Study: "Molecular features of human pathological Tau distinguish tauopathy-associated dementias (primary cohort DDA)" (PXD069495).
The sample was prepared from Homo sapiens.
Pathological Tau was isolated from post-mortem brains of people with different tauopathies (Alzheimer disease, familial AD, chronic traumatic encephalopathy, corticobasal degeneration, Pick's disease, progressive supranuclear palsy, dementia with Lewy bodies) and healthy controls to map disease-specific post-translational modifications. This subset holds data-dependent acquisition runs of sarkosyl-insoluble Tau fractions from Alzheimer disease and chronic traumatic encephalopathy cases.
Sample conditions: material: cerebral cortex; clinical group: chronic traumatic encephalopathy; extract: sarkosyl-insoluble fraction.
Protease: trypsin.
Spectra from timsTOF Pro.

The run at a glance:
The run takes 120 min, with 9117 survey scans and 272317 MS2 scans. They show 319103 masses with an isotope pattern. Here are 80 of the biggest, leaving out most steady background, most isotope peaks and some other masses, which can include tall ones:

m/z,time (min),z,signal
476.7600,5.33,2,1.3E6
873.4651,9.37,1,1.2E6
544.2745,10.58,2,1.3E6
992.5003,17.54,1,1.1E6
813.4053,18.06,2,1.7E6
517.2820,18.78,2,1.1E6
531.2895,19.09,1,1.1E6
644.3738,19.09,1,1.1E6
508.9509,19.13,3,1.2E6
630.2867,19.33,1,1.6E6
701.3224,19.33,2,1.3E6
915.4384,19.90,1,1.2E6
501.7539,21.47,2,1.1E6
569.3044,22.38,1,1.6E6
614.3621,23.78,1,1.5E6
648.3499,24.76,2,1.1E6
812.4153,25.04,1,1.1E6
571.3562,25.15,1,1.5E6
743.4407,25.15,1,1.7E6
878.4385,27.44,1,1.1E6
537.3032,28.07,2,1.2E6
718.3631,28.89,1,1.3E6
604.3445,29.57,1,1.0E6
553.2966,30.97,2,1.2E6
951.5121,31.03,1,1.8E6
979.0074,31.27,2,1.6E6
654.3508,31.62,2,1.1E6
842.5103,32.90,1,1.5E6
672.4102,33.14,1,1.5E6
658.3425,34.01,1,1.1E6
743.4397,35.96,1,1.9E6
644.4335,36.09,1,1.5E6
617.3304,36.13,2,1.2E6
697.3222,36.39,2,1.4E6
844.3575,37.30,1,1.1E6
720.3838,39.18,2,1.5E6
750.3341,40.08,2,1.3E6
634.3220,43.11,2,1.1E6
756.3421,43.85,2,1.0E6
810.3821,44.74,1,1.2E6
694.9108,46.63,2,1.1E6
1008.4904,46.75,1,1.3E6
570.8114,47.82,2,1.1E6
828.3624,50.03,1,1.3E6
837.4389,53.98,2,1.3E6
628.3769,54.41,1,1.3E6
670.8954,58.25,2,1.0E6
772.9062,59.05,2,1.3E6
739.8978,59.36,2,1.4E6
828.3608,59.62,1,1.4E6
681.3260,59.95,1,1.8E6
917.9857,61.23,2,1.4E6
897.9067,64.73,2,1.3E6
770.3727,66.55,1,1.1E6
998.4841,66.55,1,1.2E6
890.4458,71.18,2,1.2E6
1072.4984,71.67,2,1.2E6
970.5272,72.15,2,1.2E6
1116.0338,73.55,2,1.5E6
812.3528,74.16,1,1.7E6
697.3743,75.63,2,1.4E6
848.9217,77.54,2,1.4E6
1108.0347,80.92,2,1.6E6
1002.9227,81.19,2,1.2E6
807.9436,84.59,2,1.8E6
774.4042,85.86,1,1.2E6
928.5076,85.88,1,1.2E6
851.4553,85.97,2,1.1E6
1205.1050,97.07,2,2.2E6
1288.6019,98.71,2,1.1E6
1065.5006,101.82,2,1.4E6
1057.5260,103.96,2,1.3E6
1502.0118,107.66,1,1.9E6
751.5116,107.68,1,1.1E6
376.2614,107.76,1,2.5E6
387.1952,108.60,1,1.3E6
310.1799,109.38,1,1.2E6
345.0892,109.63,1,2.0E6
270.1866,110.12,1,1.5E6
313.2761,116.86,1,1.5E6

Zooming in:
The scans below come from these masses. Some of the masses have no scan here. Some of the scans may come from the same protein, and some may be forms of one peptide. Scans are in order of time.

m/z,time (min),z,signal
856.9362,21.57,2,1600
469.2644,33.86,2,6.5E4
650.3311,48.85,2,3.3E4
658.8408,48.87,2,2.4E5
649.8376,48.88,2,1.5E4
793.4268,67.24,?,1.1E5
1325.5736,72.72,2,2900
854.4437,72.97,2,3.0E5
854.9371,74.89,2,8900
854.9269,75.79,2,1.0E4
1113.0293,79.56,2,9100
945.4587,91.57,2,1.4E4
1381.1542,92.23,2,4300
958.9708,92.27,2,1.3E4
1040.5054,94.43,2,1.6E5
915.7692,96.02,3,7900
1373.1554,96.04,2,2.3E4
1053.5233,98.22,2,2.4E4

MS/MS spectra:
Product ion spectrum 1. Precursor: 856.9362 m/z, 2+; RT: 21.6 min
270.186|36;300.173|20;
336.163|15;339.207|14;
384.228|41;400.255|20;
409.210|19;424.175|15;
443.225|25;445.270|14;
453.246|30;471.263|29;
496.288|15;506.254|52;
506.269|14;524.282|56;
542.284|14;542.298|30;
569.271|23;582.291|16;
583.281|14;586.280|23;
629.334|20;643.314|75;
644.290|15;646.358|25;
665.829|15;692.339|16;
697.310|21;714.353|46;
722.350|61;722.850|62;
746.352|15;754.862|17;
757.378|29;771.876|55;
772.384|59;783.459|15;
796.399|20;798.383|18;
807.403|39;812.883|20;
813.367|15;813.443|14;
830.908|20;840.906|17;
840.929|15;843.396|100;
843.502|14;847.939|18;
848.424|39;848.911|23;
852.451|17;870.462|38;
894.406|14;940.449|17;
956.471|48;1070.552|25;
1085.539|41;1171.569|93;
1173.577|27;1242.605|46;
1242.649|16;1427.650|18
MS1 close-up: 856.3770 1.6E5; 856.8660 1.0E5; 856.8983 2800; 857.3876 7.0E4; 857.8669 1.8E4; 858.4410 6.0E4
Matched peaks: 270.186 [b3], 384.228 [b4], 453.246 [b5-H2O], 471.263 [b5], 506.254 [y5], 524.282 [b6-H2O], 542.298 [b6], 586.280 [y11 2+], 629.334 [b7], 643.314 [y6], 714.353 [y7], 722.350 [y14 2+], 722.850 [y14 2+ 13C], 757.378 [b8], 771.876 [y15 2+], 772.384 [y15 2+ 13C], 798.383 [y16-H2O 2+], 807.403 [y16 2+], 843.396 [y8], 847.939 [precursor-H2O 2+], 848.424 [precursor-NH3 2+], 852.451 [b9-H2O], 870.462 [b9], 956.471 [y9], 1070.552 [b11], 1171.569 [y11], 1242.605 [y12]
Top candidate: VAVNSASQLEAHNSGTK - confident, 99%

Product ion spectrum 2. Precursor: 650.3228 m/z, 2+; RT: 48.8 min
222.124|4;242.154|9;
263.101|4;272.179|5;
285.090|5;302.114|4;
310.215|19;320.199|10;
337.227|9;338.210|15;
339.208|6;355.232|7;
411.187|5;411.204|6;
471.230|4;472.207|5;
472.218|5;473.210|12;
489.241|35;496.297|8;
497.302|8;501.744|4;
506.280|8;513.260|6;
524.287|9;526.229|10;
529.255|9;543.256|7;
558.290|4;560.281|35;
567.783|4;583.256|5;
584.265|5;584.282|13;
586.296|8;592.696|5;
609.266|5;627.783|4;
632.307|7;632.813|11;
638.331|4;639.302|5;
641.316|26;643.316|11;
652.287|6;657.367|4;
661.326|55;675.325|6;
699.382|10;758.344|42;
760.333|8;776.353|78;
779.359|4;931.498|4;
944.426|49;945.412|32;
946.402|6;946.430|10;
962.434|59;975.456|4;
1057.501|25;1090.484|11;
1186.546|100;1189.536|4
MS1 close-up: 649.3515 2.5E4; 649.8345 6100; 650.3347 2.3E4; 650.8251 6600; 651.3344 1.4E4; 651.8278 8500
Matched peaks: 302.114 [WD internal], 310.215 [a3], 320.199 [b3-H2O], 338.210 [b3], 411.204 [Q(-nh3)IW internal], 471.230 [y4-H2O], 472.218 [y4-NH3], 473.210 [y8-NH3 2+], 489.241 [y4], 506.280 [b4-H2O], 524.287 [b4], 526.229 [Q(-nh3)IWD internal], 529.255 [y9-H2O 2+], 543.256 [y5-NH3], 560.281 [y5], 641.316 [precursor-H2O 2+], 643.316 [y6-H2O], 661.326 [y6], 758.344 [y7-H2O], 776.353 [y7], 944.426 [y8-H2O], 945.412 [y8-NH3], 962.434 [y8], 1057.501 [y9-H2O], 1186.546 [y10]
Top candidate: LQ(-nh3)IWDTAGQER - tentative, 55%; LQ(-nh3)LWDTAGQER - doubtful, 10%; other - doubtful, 35%

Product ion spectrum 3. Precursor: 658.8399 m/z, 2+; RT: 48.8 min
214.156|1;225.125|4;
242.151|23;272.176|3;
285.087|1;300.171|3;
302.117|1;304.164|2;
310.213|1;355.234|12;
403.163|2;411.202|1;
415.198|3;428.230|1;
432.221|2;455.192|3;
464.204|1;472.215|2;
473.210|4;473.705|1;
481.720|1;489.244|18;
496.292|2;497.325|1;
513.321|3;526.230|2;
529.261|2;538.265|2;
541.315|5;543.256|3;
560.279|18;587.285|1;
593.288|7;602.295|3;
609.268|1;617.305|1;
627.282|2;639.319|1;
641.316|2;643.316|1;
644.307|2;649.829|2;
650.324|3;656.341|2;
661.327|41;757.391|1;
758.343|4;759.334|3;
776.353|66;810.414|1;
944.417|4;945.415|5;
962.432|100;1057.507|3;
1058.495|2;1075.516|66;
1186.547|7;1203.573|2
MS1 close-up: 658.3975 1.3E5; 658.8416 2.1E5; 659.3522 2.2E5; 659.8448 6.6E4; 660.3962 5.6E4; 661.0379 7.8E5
Matched peaks: 214.156 [a2], 225.125 [b2-NH3], 242.151 [b2], 272.176 [IW-CO internal], 300.171 [IW internal], 304.164 [y2], 355.234 [b3], 403.163 [WDT internal], 415.198 [y3-NH3], 428.230 [QIW internal], 432.221 [y3], 472.215 [y4-NH3], 473.210 [y8-NH3 2+], 481.720 [y8 2+], 489.244 [y4], 513.321 [a4], 529.261 [y9-H2O 2+], 538.265 [y9 2+], 541.315 [b4], 543.256 [y5-NH3], 560.279 [y5], 593.288 [y10-H2O 2+], 602.295 [y10 2+], 639.319 [b5-NH3], 643.316 [y6-H2O], 644.307 [y6-NH3], 649.829 [precursor-H2O 2+], 650.324 [precursor-NH3 2+], 656.341 [b5], 661.327 [y6], 757.391 [b6], 758.343 [y7-H2O], 759.334 [y7-NH3], 776.353 [y7], 810.414 [b7-H2O], 944.417 [y8-H2O], 945.415 [y8-NH3], 962.432 [y8], 1057.507 [y9-H2O], 1058.495 [y9-NH3], 1075.516 [y9], 1186.547 [y10-NH3], 1203.573 [y10]
Top candidate: LQIWDTAGQER - doubtful, 35%; LQLWDTAGQER - doubtful, 35%; IQIWDTAGQER - doubtful, 15%; IQLWDTAGQER - doubtful, 10%

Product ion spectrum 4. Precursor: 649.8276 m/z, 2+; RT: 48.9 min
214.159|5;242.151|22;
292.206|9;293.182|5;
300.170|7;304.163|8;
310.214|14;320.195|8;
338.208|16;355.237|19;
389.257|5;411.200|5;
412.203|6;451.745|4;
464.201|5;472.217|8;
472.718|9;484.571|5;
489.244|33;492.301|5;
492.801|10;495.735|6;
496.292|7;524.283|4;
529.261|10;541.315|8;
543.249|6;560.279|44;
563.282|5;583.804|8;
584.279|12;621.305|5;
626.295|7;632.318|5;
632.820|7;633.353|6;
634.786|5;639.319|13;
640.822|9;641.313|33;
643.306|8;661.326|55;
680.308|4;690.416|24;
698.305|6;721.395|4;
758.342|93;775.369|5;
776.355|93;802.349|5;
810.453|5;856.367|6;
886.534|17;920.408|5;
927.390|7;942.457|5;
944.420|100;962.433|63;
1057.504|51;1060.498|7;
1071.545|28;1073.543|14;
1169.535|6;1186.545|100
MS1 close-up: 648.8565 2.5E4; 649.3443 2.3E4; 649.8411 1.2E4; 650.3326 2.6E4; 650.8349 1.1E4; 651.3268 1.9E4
Matched peaks: 214.159 [a2], 242.151 [b2], 300.170 [IW internal], 304.163 [y2], 338.208 [b3-NH3], 355.237 [b3], 464.201 [y8-NH3 2+], 472.217 [y4-NH3], 472.718 [y8 2+], 489.244 [y4], 524.283 [b4-NH3], 529.261 [y9 2+], 541.315 [b4], 543.249 [y5-NH3], 560.279 [y5], 584.279 [y10-H2O 2+], 621.305 [b5-NH3], 640.822 [precursor-H2O 2+], 641.313 [precursor-NH3 2+], 643.306 [y6-H2O], 661.326 [y6], 758.342 [y7], 927.390 [y8-NH3], 944.420 [y8], 1057.504 [y9]
Top candidate: LQIWD(-h2o)TAGQER - leaning, 70%; LQLWD(-h2o)TAGQER - doubtful, 15%; other - doubtful, 15%

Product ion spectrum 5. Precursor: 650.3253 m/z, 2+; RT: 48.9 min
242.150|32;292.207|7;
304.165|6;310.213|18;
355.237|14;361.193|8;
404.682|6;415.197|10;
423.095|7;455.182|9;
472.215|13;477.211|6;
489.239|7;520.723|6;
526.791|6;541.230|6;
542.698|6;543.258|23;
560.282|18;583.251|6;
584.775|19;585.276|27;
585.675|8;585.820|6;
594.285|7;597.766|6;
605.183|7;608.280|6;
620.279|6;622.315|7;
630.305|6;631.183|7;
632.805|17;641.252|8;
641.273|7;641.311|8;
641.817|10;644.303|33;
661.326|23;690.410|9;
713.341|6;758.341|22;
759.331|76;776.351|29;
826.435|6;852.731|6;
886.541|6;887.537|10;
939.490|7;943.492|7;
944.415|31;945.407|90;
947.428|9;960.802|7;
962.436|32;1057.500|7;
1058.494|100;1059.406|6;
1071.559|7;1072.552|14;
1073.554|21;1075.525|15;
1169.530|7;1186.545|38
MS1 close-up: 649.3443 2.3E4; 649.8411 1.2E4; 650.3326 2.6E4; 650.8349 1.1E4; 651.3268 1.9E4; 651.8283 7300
Matched peaks: no assignments
Top candidate: unknown

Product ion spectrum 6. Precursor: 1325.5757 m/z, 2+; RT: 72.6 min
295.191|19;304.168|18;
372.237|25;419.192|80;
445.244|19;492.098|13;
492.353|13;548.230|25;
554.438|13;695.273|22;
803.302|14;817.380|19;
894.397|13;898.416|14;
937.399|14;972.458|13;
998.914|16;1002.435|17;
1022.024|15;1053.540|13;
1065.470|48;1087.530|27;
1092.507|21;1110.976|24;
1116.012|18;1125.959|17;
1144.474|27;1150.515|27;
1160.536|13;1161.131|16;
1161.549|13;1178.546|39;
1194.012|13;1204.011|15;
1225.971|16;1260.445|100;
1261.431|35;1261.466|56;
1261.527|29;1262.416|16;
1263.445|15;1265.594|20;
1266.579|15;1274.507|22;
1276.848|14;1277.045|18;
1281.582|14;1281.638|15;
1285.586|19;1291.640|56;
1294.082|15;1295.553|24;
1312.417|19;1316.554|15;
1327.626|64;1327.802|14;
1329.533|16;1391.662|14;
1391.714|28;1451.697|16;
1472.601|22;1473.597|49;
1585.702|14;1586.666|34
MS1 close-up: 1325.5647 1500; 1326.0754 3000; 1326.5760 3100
Matched peaks: 304.168 [y2], 419.192 [y3], 548.230 [y4], 695.273 [y5], 898.416 [y15-NH3 2+], 1065.470 [b9], 1160.536 [b10-H2O], 1161.549 [b10-NH3], 1178.546 [b10], 1260.445 [y10], 1291.640 [b11], 1316.554 [precursor-H2O 2+], 1472.601 [y12], 1585.702 [y13]
Top candidate: TYSWDNAQVILVGNKC(triox)DM(ox)EDER - doubtful, 20%; TYSWDNAQVLLVGNKC(triox)DM(ox)EDER - doubtful, 20%; other - tentative, 60%

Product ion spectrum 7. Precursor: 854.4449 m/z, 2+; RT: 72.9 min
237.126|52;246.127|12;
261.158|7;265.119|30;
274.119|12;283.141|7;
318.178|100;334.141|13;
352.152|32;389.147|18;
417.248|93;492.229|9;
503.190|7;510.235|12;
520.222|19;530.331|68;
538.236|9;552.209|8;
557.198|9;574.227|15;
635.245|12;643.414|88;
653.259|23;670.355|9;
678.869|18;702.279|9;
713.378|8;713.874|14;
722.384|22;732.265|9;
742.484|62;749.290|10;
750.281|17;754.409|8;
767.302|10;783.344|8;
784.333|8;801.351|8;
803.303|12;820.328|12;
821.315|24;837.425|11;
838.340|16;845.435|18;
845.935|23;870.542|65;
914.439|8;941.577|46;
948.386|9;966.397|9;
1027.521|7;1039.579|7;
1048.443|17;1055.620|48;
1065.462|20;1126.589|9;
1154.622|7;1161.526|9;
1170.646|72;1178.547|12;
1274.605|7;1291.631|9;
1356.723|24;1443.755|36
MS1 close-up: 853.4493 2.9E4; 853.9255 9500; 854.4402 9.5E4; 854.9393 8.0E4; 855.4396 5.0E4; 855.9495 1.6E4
Matched peaks: 237.126 [a2], 246.127 [SW-CO internal], 261.158 [y2], 265.119 [b2], 274.119 [SW internal], 318.178 [y3], 334.141 [b3-H2O], 352.152 [b3], 389.147 [SWD internal], 417.248 [y4], 503.190 [SWDN internal], 510.235 [a4], 520.222 [b4-H2O], 530.331 [y5], 538.236 [b4], 552.209 [YSWD internal], 635.245 [b5-H2O], 643.414 [y6], 653.259 [b5], 670.355 [y12-NH3 2+], 678.869 [y12 2+], 713.378 [y13-H2O 2+], 713.874 [y13-NH3 2+], 722.384 [y13 2+], 742.484 [y7], 749.290 [b6-H2O], 750.281 [b6-NH3], 767.302 [b6], 820.328 [b7-H2O], 821.315 [b7-NH3], 838.340 [b7], 845.435 [precursor-H2O 2+], 845.935 [precursor-NH3 2+], 870.542 [y8], 941.577 [y9], 948.386 [b8-H2O], 966.397 [b8], 1048.443 [b9-NH3], 1055.620 [y10], 1065.462 [b9], 1161.526 [b10-NH3], 1170.646 [y11], 1178.547 [b10], 1274.605 [b11-NH3], 1291.631 [b11], 1356.723 [y12], 1443.755 [y13]
Top candidate: TYSWDNAQVILVGNK - tentative, 50%; TYSWDNAQVLLVGNK - tentative, 50%

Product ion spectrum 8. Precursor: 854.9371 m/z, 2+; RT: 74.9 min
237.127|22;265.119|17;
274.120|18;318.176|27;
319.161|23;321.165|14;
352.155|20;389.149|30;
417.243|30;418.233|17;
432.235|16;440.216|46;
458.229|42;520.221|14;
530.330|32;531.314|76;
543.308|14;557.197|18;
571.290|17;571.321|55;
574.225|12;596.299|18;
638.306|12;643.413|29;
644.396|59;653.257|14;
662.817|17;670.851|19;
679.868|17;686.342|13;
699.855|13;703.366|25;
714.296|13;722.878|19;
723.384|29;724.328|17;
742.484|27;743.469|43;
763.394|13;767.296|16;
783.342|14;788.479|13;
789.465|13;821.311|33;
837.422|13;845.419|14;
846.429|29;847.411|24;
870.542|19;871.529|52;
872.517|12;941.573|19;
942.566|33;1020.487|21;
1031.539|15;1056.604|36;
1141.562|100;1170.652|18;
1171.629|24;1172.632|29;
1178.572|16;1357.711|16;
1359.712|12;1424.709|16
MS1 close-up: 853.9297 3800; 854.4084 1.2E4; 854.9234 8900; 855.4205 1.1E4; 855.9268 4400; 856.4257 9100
Matched peaks: 237.127 [a2], 265.119 [b2], 319.161 [y3], 352.155 [b3], 389.149 [SWD internal], 418.233 [y4], 520.221 [b4-H2O], 531.314 [y5], 644.396 [y6], 653.257 [b5], 670.851 [y12-NH3 2+], 722.878 [y13 2+], 723.384 [y13 2+ 13C], 743.469 [y7], 767.296 [b6], 821.311 [b7-NH3], 846.429 [precursor-NH3 2+], 871.529 [y8], 942.566 [y9], 1056.604 [y10], 1171.629 [y11], 1172.632 [y11 13C], 1357.711 [y12]
Top candidate: TYSWDNAQVILVGN(deam)K - tentative, 45%; TYSWDNAQVLLVGN(deam)K - tentative, 45%

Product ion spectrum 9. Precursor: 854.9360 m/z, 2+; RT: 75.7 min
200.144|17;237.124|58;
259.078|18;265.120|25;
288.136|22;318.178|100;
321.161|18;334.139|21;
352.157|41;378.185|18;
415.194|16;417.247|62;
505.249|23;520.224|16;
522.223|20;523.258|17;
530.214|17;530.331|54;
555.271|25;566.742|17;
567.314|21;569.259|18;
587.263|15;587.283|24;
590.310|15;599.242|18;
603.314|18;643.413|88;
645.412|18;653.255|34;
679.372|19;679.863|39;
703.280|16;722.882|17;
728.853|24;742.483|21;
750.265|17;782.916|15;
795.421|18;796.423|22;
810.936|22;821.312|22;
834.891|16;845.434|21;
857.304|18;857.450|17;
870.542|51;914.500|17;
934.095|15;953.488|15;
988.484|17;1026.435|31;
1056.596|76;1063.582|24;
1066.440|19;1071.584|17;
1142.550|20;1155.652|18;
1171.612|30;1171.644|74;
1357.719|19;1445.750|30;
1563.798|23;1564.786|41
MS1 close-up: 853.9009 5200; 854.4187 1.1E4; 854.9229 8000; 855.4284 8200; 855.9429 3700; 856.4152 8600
Matched peaks: 237.124 [a2], 265.120 [b2], 318.178 [y3], 334.139 [b3-H2O], 417.247 [y4], 520.224 [b4-H2O], 530.331 [y5], 643.413 [y6], 653.255 [b5], 679.372 [y12 2+], 722.882 [y13 2+], 742.483 [y7], 750.265 [b6-H2O], 821.312 [b7-H2O], 870.542 [y8], 1056.596 [y10], 1066.440 [b9], 1171.644 [y11], 1357.719 [y12]
Top candidate: TYSWDN(deam)AQVILVGNK - tentative, 50%; TYSWDN(deam)AQVLLVGNK - tentative, 50%

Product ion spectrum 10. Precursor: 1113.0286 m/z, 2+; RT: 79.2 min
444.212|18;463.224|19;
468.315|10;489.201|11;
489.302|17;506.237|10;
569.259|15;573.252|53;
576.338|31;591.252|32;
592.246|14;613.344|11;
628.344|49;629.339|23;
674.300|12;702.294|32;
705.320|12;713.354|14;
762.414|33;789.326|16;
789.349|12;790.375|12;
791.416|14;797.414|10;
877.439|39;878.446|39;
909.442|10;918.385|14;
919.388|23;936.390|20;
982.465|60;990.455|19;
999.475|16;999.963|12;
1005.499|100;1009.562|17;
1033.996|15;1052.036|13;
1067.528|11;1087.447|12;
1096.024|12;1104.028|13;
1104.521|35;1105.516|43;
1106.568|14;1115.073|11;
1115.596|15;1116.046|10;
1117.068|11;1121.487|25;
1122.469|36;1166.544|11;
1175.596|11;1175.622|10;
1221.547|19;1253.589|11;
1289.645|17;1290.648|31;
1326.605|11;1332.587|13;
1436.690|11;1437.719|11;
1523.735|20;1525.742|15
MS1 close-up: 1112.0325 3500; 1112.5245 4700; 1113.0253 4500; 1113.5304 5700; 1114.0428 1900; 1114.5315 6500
Matched peaks: 444.212 [b4], 489.302 [y4], 573.252 [b5], 576.338 [y5], 674.300 [a6], 702.294 [b6], 762.414 [y6], 789.326 [b7], 877.439 [y7], 878.446 [y7 13C], 918.385 [b8-H2O], 936.390 [b8], 990.455 [y17-NH3 2+], 1005.499 [y8], 1104.028 [precursor-H2O 2+], 1104.521 [precursor-NH3 2+], 1121.487 [b10], 1175.596 [y10], 1289.645 [y11], 1523.735 [y13]
Top candidate: DITNEESFNAVQDWSTQIK - confident, 99%

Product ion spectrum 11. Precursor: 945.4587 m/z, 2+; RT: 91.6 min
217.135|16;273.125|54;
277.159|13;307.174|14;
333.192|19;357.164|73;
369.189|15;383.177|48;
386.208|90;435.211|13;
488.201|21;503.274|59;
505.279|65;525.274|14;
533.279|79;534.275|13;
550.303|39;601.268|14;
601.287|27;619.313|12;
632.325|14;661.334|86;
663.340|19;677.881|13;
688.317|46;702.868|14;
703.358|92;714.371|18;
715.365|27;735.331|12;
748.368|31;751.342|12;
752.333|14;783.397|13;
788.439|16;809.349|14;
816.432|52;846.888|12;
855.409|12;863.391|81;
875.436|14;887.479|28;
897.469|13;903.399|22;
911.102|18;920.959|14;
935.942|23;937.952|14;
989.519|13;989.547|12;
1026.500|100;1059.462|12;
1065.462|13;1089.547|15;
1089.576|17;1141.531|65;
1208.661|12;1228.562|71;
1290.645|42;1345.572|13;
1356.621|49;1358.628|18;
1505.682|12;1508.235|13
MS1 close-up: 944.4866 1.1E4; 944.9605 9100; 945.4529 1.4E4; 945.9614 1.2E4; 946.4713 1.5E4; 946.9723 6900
Matched peaks: 386.208 [b4], 632.325 [y4], 875.436 [y6], 1089.547 [y8], 1356.621 [b12-NH3]
Top candidate: LNTGTWQDVDKDWRR - doubtful, 35%; other - leaning, 65%

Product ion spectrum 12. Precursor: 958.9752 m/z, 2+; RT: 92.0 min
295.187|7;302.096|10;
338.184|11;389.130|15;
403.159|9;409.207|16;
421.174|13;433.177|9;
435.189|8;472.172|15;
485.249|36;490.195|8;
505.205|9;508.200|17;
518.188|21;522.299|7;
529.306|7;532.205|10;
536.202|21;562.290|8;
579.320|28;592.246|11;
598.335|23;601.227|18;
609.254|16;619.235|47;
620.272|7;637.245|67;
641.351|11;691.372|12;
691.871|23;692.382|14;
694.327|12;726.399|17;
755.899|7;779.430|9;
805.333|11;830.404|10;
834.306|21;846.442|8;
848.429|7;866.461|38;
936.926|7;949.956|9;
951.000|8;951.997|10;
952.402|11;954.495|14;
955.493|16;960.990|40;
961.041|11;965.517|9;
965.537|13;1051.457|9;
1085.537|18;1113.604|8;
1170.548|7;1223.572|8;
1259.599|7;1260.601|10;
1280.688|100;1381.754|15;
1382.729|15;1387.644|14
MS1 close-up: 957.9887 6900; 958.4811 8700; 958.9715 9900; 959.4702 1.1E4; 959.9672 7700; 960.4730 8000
Matched peaks: 302.096 [b3], 389.130 [b4], 409.207 [y3], 508.200 [a5], 518.188 [b5-H2O], 522.299 [y4], 536.202 [b5], 562.290 [y5-NH3], 579.320 [y5], 609.254 [a6], 619.235 [b6-H2O], 637.245 [b6], 691.372 [y13 2+], 755.899 [y14-H2O 2+], 779.430 [y7], 805.333 [b8], 866.461 [y8], 949.956 [precursor-H2O 2+], 952.402 [b9], 965.537 [y9], 1051.457 [b10], 1280.688 [y12], 1381.754 [y13]
Top candidate: ADDSFTPAFVSTVGIDFK - confident, 99%

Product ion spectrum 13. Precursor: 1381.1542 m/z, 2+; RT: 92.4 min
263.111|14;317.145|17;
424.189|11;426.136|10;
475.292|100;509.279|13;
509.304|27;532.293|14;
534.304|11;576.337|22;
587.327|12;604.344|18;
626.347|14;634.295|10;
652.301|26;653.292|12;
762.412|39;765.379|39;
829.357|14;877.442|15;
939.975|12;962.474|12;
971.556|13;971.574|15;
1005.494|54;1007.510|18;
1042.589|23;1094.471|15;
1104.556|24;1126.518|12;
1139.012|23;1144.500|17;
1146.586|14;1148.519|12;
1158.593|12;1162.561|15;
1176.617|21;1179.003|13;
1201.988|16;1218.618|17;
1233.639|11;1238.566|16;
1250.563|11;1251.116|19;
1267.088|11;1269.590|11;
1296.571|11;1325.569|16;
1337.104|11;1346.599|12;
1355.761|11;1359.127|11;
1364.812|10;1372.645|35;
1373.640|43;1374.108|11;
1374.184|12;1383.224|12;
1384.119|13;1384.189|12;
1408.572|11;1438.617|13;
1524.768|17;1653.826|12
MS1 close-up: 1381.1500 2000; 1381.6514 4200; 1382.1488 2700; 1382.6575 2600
Compared with scan 10, this peptide measures about 536.25 Da heavier. Recurring here: scan 10's y5, y6, y7 and y8. Moved by the same mass: that scan's b6 to 1238.566 (b10 here), b7 to 1325.569 (b11 here).
Matched peaks: 317.145 [STQ internal], 424.189 [LM(ox)Y internal], 576.337 [y5], 634.295 [b5-H2O], 652.301 [b5], 762.412 [y6], 765.379 [b6], 877.442 [y7], 962.474 [b8-H2O], 1005.494 [y8], 1104.556 [y9], 1158.593 [y10-NH3], 1238.566 [b10], 1325.569 [b11], 1372.645 [precursor-NH3 2+]
Top candidate: ILM(ox)YDITNEESFNAVQDWSTQIK - fairly confident, 90%

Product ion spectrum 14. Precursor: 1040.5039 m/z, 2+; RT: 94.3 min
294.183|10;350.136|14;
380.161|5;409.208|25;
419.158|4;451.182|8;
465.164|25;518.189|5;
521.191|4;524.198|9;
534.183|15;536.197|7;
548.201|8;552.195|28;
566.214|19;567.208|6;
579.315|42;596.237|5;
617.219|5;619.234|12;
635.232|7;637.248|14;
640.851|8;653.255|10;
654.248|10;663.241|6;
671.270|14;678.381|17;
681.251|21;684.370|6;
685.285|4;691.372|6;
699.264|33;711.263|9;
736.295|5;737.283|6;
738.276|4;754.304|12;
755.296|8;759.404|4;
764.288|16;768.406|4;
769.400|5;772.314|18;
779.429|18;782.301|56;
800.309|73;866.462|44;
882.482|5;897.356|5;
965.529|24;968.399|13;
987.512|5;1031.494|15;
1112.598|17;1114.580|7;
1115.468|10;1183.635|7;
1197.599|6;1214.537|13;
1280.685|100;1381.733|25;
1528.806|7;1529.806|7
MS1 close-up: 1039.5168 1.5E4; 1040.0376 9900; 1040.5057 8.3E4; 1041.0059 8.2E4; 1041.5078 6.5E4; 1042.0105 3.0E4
Compared with scan 12, the neutral mass is about 163.06 Da heavier. Shared peaks include that scan's y3, y5, y7, y8, y9, y12, y13 and y13 2+. Shifted by that mass: scan 12's b3 to 465.164 (b4 here), b4 to 552.195 (b5 here), b5 to 699.264 (b6 here), b6 to 800.309 (b7 here), b8 to 968.399 (b9 here).
Matched peaks: 294.183 [y2], 350.136 [b3], 409.208 [y3], 451.182 [DSFT internal], 465.164 [b4], 524.198 [a5], 534.183 [b5-H2O], 552.195 [b5], 579.315 [y5], 640.851 [y12 2+], 671.270 [a6], 678.381 [y6], 681.251 [b6-H2O], 691.372 [y13 2+], 699.264 [b6], 772.314 [a7], 779.429 [y7], 782.301 [b7-H2O], 800.309 [b7], 866.462 [y8], 897.356 [b8], 965.529 [y9], 968.399 [b9], 1031.494 [precursor-H2O 2+], 1112.598 [y10], 1115.468 [b10], 1183.635 [y11], 1214.537 [b11], 1280.685 [y12], 1381.733 [y13], 1528.806 [y14], 1529.806 [y14 13C]
Top candidate: YADDSFTPAFVSTVGIDFK - confident, 99%

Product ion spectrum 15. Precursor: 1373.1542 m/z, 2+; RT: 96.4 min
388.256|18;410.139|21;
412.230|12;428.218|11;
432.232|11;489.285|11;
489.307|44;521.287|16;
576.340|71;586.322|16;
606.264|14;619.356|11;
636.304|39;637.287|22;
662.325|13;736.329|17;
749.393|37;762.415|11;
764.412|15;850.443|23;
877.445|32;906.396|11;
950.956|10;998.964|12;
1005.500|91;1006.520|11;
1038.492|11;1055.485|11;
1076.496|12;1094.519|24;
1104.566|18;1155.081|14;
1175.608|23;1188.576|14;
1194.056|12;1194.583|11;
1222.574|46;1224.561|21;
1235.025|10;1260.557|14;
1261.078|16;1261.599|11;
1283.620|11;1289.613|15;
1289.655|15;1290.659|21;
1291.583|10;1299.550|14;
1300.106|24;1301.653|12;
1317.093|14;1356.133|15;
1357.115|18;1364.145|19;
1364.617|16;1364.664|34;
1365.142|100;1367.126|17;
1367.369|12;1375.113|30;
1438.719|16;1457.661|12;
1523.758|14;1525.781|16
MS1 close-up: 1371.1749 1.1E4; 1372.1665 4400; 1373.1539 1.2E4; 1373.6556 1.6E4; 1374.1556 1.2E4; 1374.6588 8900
Compared with scan 13, this peptide measures about 16.00 Da lighter. The peaks in common include scan 13's y5, y6, y7, y8 and y9. Shifted by that mass: that scan's b5 to 636.304, b6 to 749.393, b10 to 1222.574.
Matched peaks: 388.256 [y3], 410.139 [MYD internal], 489.307 [y4], 521.287 [b4], 576.340 [y5], 636.304 [b5], 749.393 [b6], 762.415 [y6], 850.443 [b7], 877.445 [y7], 998.964 [y17 2+], 1005.500 [y8], 1076.496 [b9-NH3], 1104.566 [y9], 1175.608 [y10], 1194.583 [a10], 1222.574 [b10], 1289.655 [y11], 1290.659 [y11 13C], 1291.583 [b11-H2O], 1364.145 [precursor-H2O 2+], 1364.664 [precursor-NH3 2+], 1523.758 [y13]
Top candidate: ILMYDITNEESFNAVQDWSTQIK - confident, 99%

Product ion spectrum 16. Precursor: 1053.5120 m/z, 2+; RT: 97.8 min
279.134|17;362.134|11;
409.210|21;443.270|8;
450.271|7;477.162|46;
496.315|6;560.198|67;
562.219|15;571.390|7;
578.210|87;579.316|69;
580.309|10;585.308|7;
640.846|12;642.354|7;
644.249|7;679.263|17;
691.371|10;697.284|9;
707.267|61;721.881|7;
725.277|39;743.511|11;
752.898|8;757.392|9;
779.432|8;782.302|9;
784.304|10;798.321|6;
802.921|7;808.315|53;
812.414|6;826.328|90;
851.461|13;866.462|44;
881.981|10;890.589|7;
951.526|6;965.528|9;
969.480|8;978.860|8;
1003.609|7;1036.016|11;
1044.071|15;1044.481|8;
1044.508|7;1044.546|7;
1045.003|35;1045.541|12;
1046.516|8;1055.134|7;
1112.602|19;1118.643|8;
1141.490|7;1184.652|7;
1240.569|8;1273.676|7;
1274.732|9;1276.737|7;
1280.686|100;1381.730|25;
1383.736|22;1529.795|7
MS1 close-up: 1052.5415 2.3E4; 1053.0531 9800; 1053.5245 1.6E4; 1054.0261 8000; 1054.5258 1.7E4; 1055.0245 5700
Against scan 14, this peptide measures about 26.02 Da heavier. Recurring here: that scan's y7, y8, y9, y10, y12, y12 2+, y13 and y13 2+. Shifted by that mass: that scan's b5 to 578.210, b6 to 725.277, b7 to 826.328, b10 to 1141.490, b11 to 1240.569.
Matched peaks: 409.210 [y3], 560.198 [b5-H2O], 578.210 [b5], 579.316 [y5], 640.846 [y12 2+], 691.371 [y13 2+], 697.284 [a6], 707.267 [b6-H2O], 725.277 [b6], 779.432 [y7], 808.315 [b7-H2O], 826.328 [b7], 866.462 [y8], 965.528 [y9], 1044.508 [precursor-H2O 2+], 1045.003 [precursor-NH3 2+], 1112.602 [y10], 1141.490 [b10], 1240.569 [b11], 1280.686 [y12], 1381.730 [y13]
Top candidate: (+26)-YADDSFTPAFVSTVGIDFK - fairly confident, 90%

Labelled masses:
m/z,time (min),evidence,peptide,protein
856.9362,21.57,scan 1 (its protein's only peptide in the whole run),VAVNSASQLEAHNSGTK,ZNF385D (rests on one peptide)
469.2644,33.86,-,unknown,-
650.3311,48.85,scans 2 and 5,LQ(-nh3)IWDTAGQER (uncertain),"RAB3A (or a close relative), if the peptide is right"
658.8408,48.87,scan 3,LQIWDTAGQER (I or L uncertain),RAB3A (or a close relative)
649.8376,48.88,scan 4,LQIWD(-h2o)TAGQER (uncertain),"RAB3A (or a close relative), if the peptide is right"
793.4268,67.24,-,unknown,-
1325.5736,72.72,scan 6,TYSWDNAQVILVGNKC(triox)DM(ox)EDER (only a guess),"RAB3A (or a close relative), if the peptide is right"
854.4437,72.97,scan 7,TYSWDNAQVILVGNK (I or L uncertain),RAB3A (or a close relative)
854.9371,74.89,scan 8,TYSWDNAQVILVGN(deam)K (I or L uncertain),RAB3A (or a close relative)
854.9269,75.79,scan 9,TYSWDN(deam)AQVILVGNK (I or L uncertain),RAB3A (or a close relative)
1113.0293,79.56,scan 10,DITNEESFNAVQDWSTQIK,RAB3A (or a close relative)
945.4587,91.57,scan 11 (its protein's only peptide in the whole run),LNTGTWQDVDKDWRR (only a guess),"KDM8, if the peptide is right (rests on one peptide)"
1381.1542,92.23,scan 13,ILM(ox)YDITNEESFNAVQDWSTQIK,RAB3A (or a close relative)
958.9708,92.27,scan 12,ADDSFTPAFVSTVGIDFK,RAB3A (or a close relative)
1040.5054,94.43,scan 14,YADDSFTPAFVSTVGIDFK,RAB3A (or a close relative)
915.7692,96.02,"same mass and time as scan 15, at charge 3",ILMYDITNEESFNAVQDWSTQIK,RAB3A (or a close relative)
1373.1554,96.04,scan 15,ILMYDITNEESFNAVQDWSTQIK,RAB3A (or a close relative)
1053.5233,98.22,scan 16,(+26)-YADDSFTPAFVSTVGIDFK,RAB3A (or a close relative)

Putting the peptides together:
- Scans 3, 7, 8, 9, 10, 12, 13, 14, 15 and 16: 6 peptides of Ras-related protein Rab-3A (RAB3A, P20336). These scans cover residues 42-60, 73-83 and 99-136 of its 220 residues. Each could also come from a close relative. Scans 2, 4 and 6 may belong here too.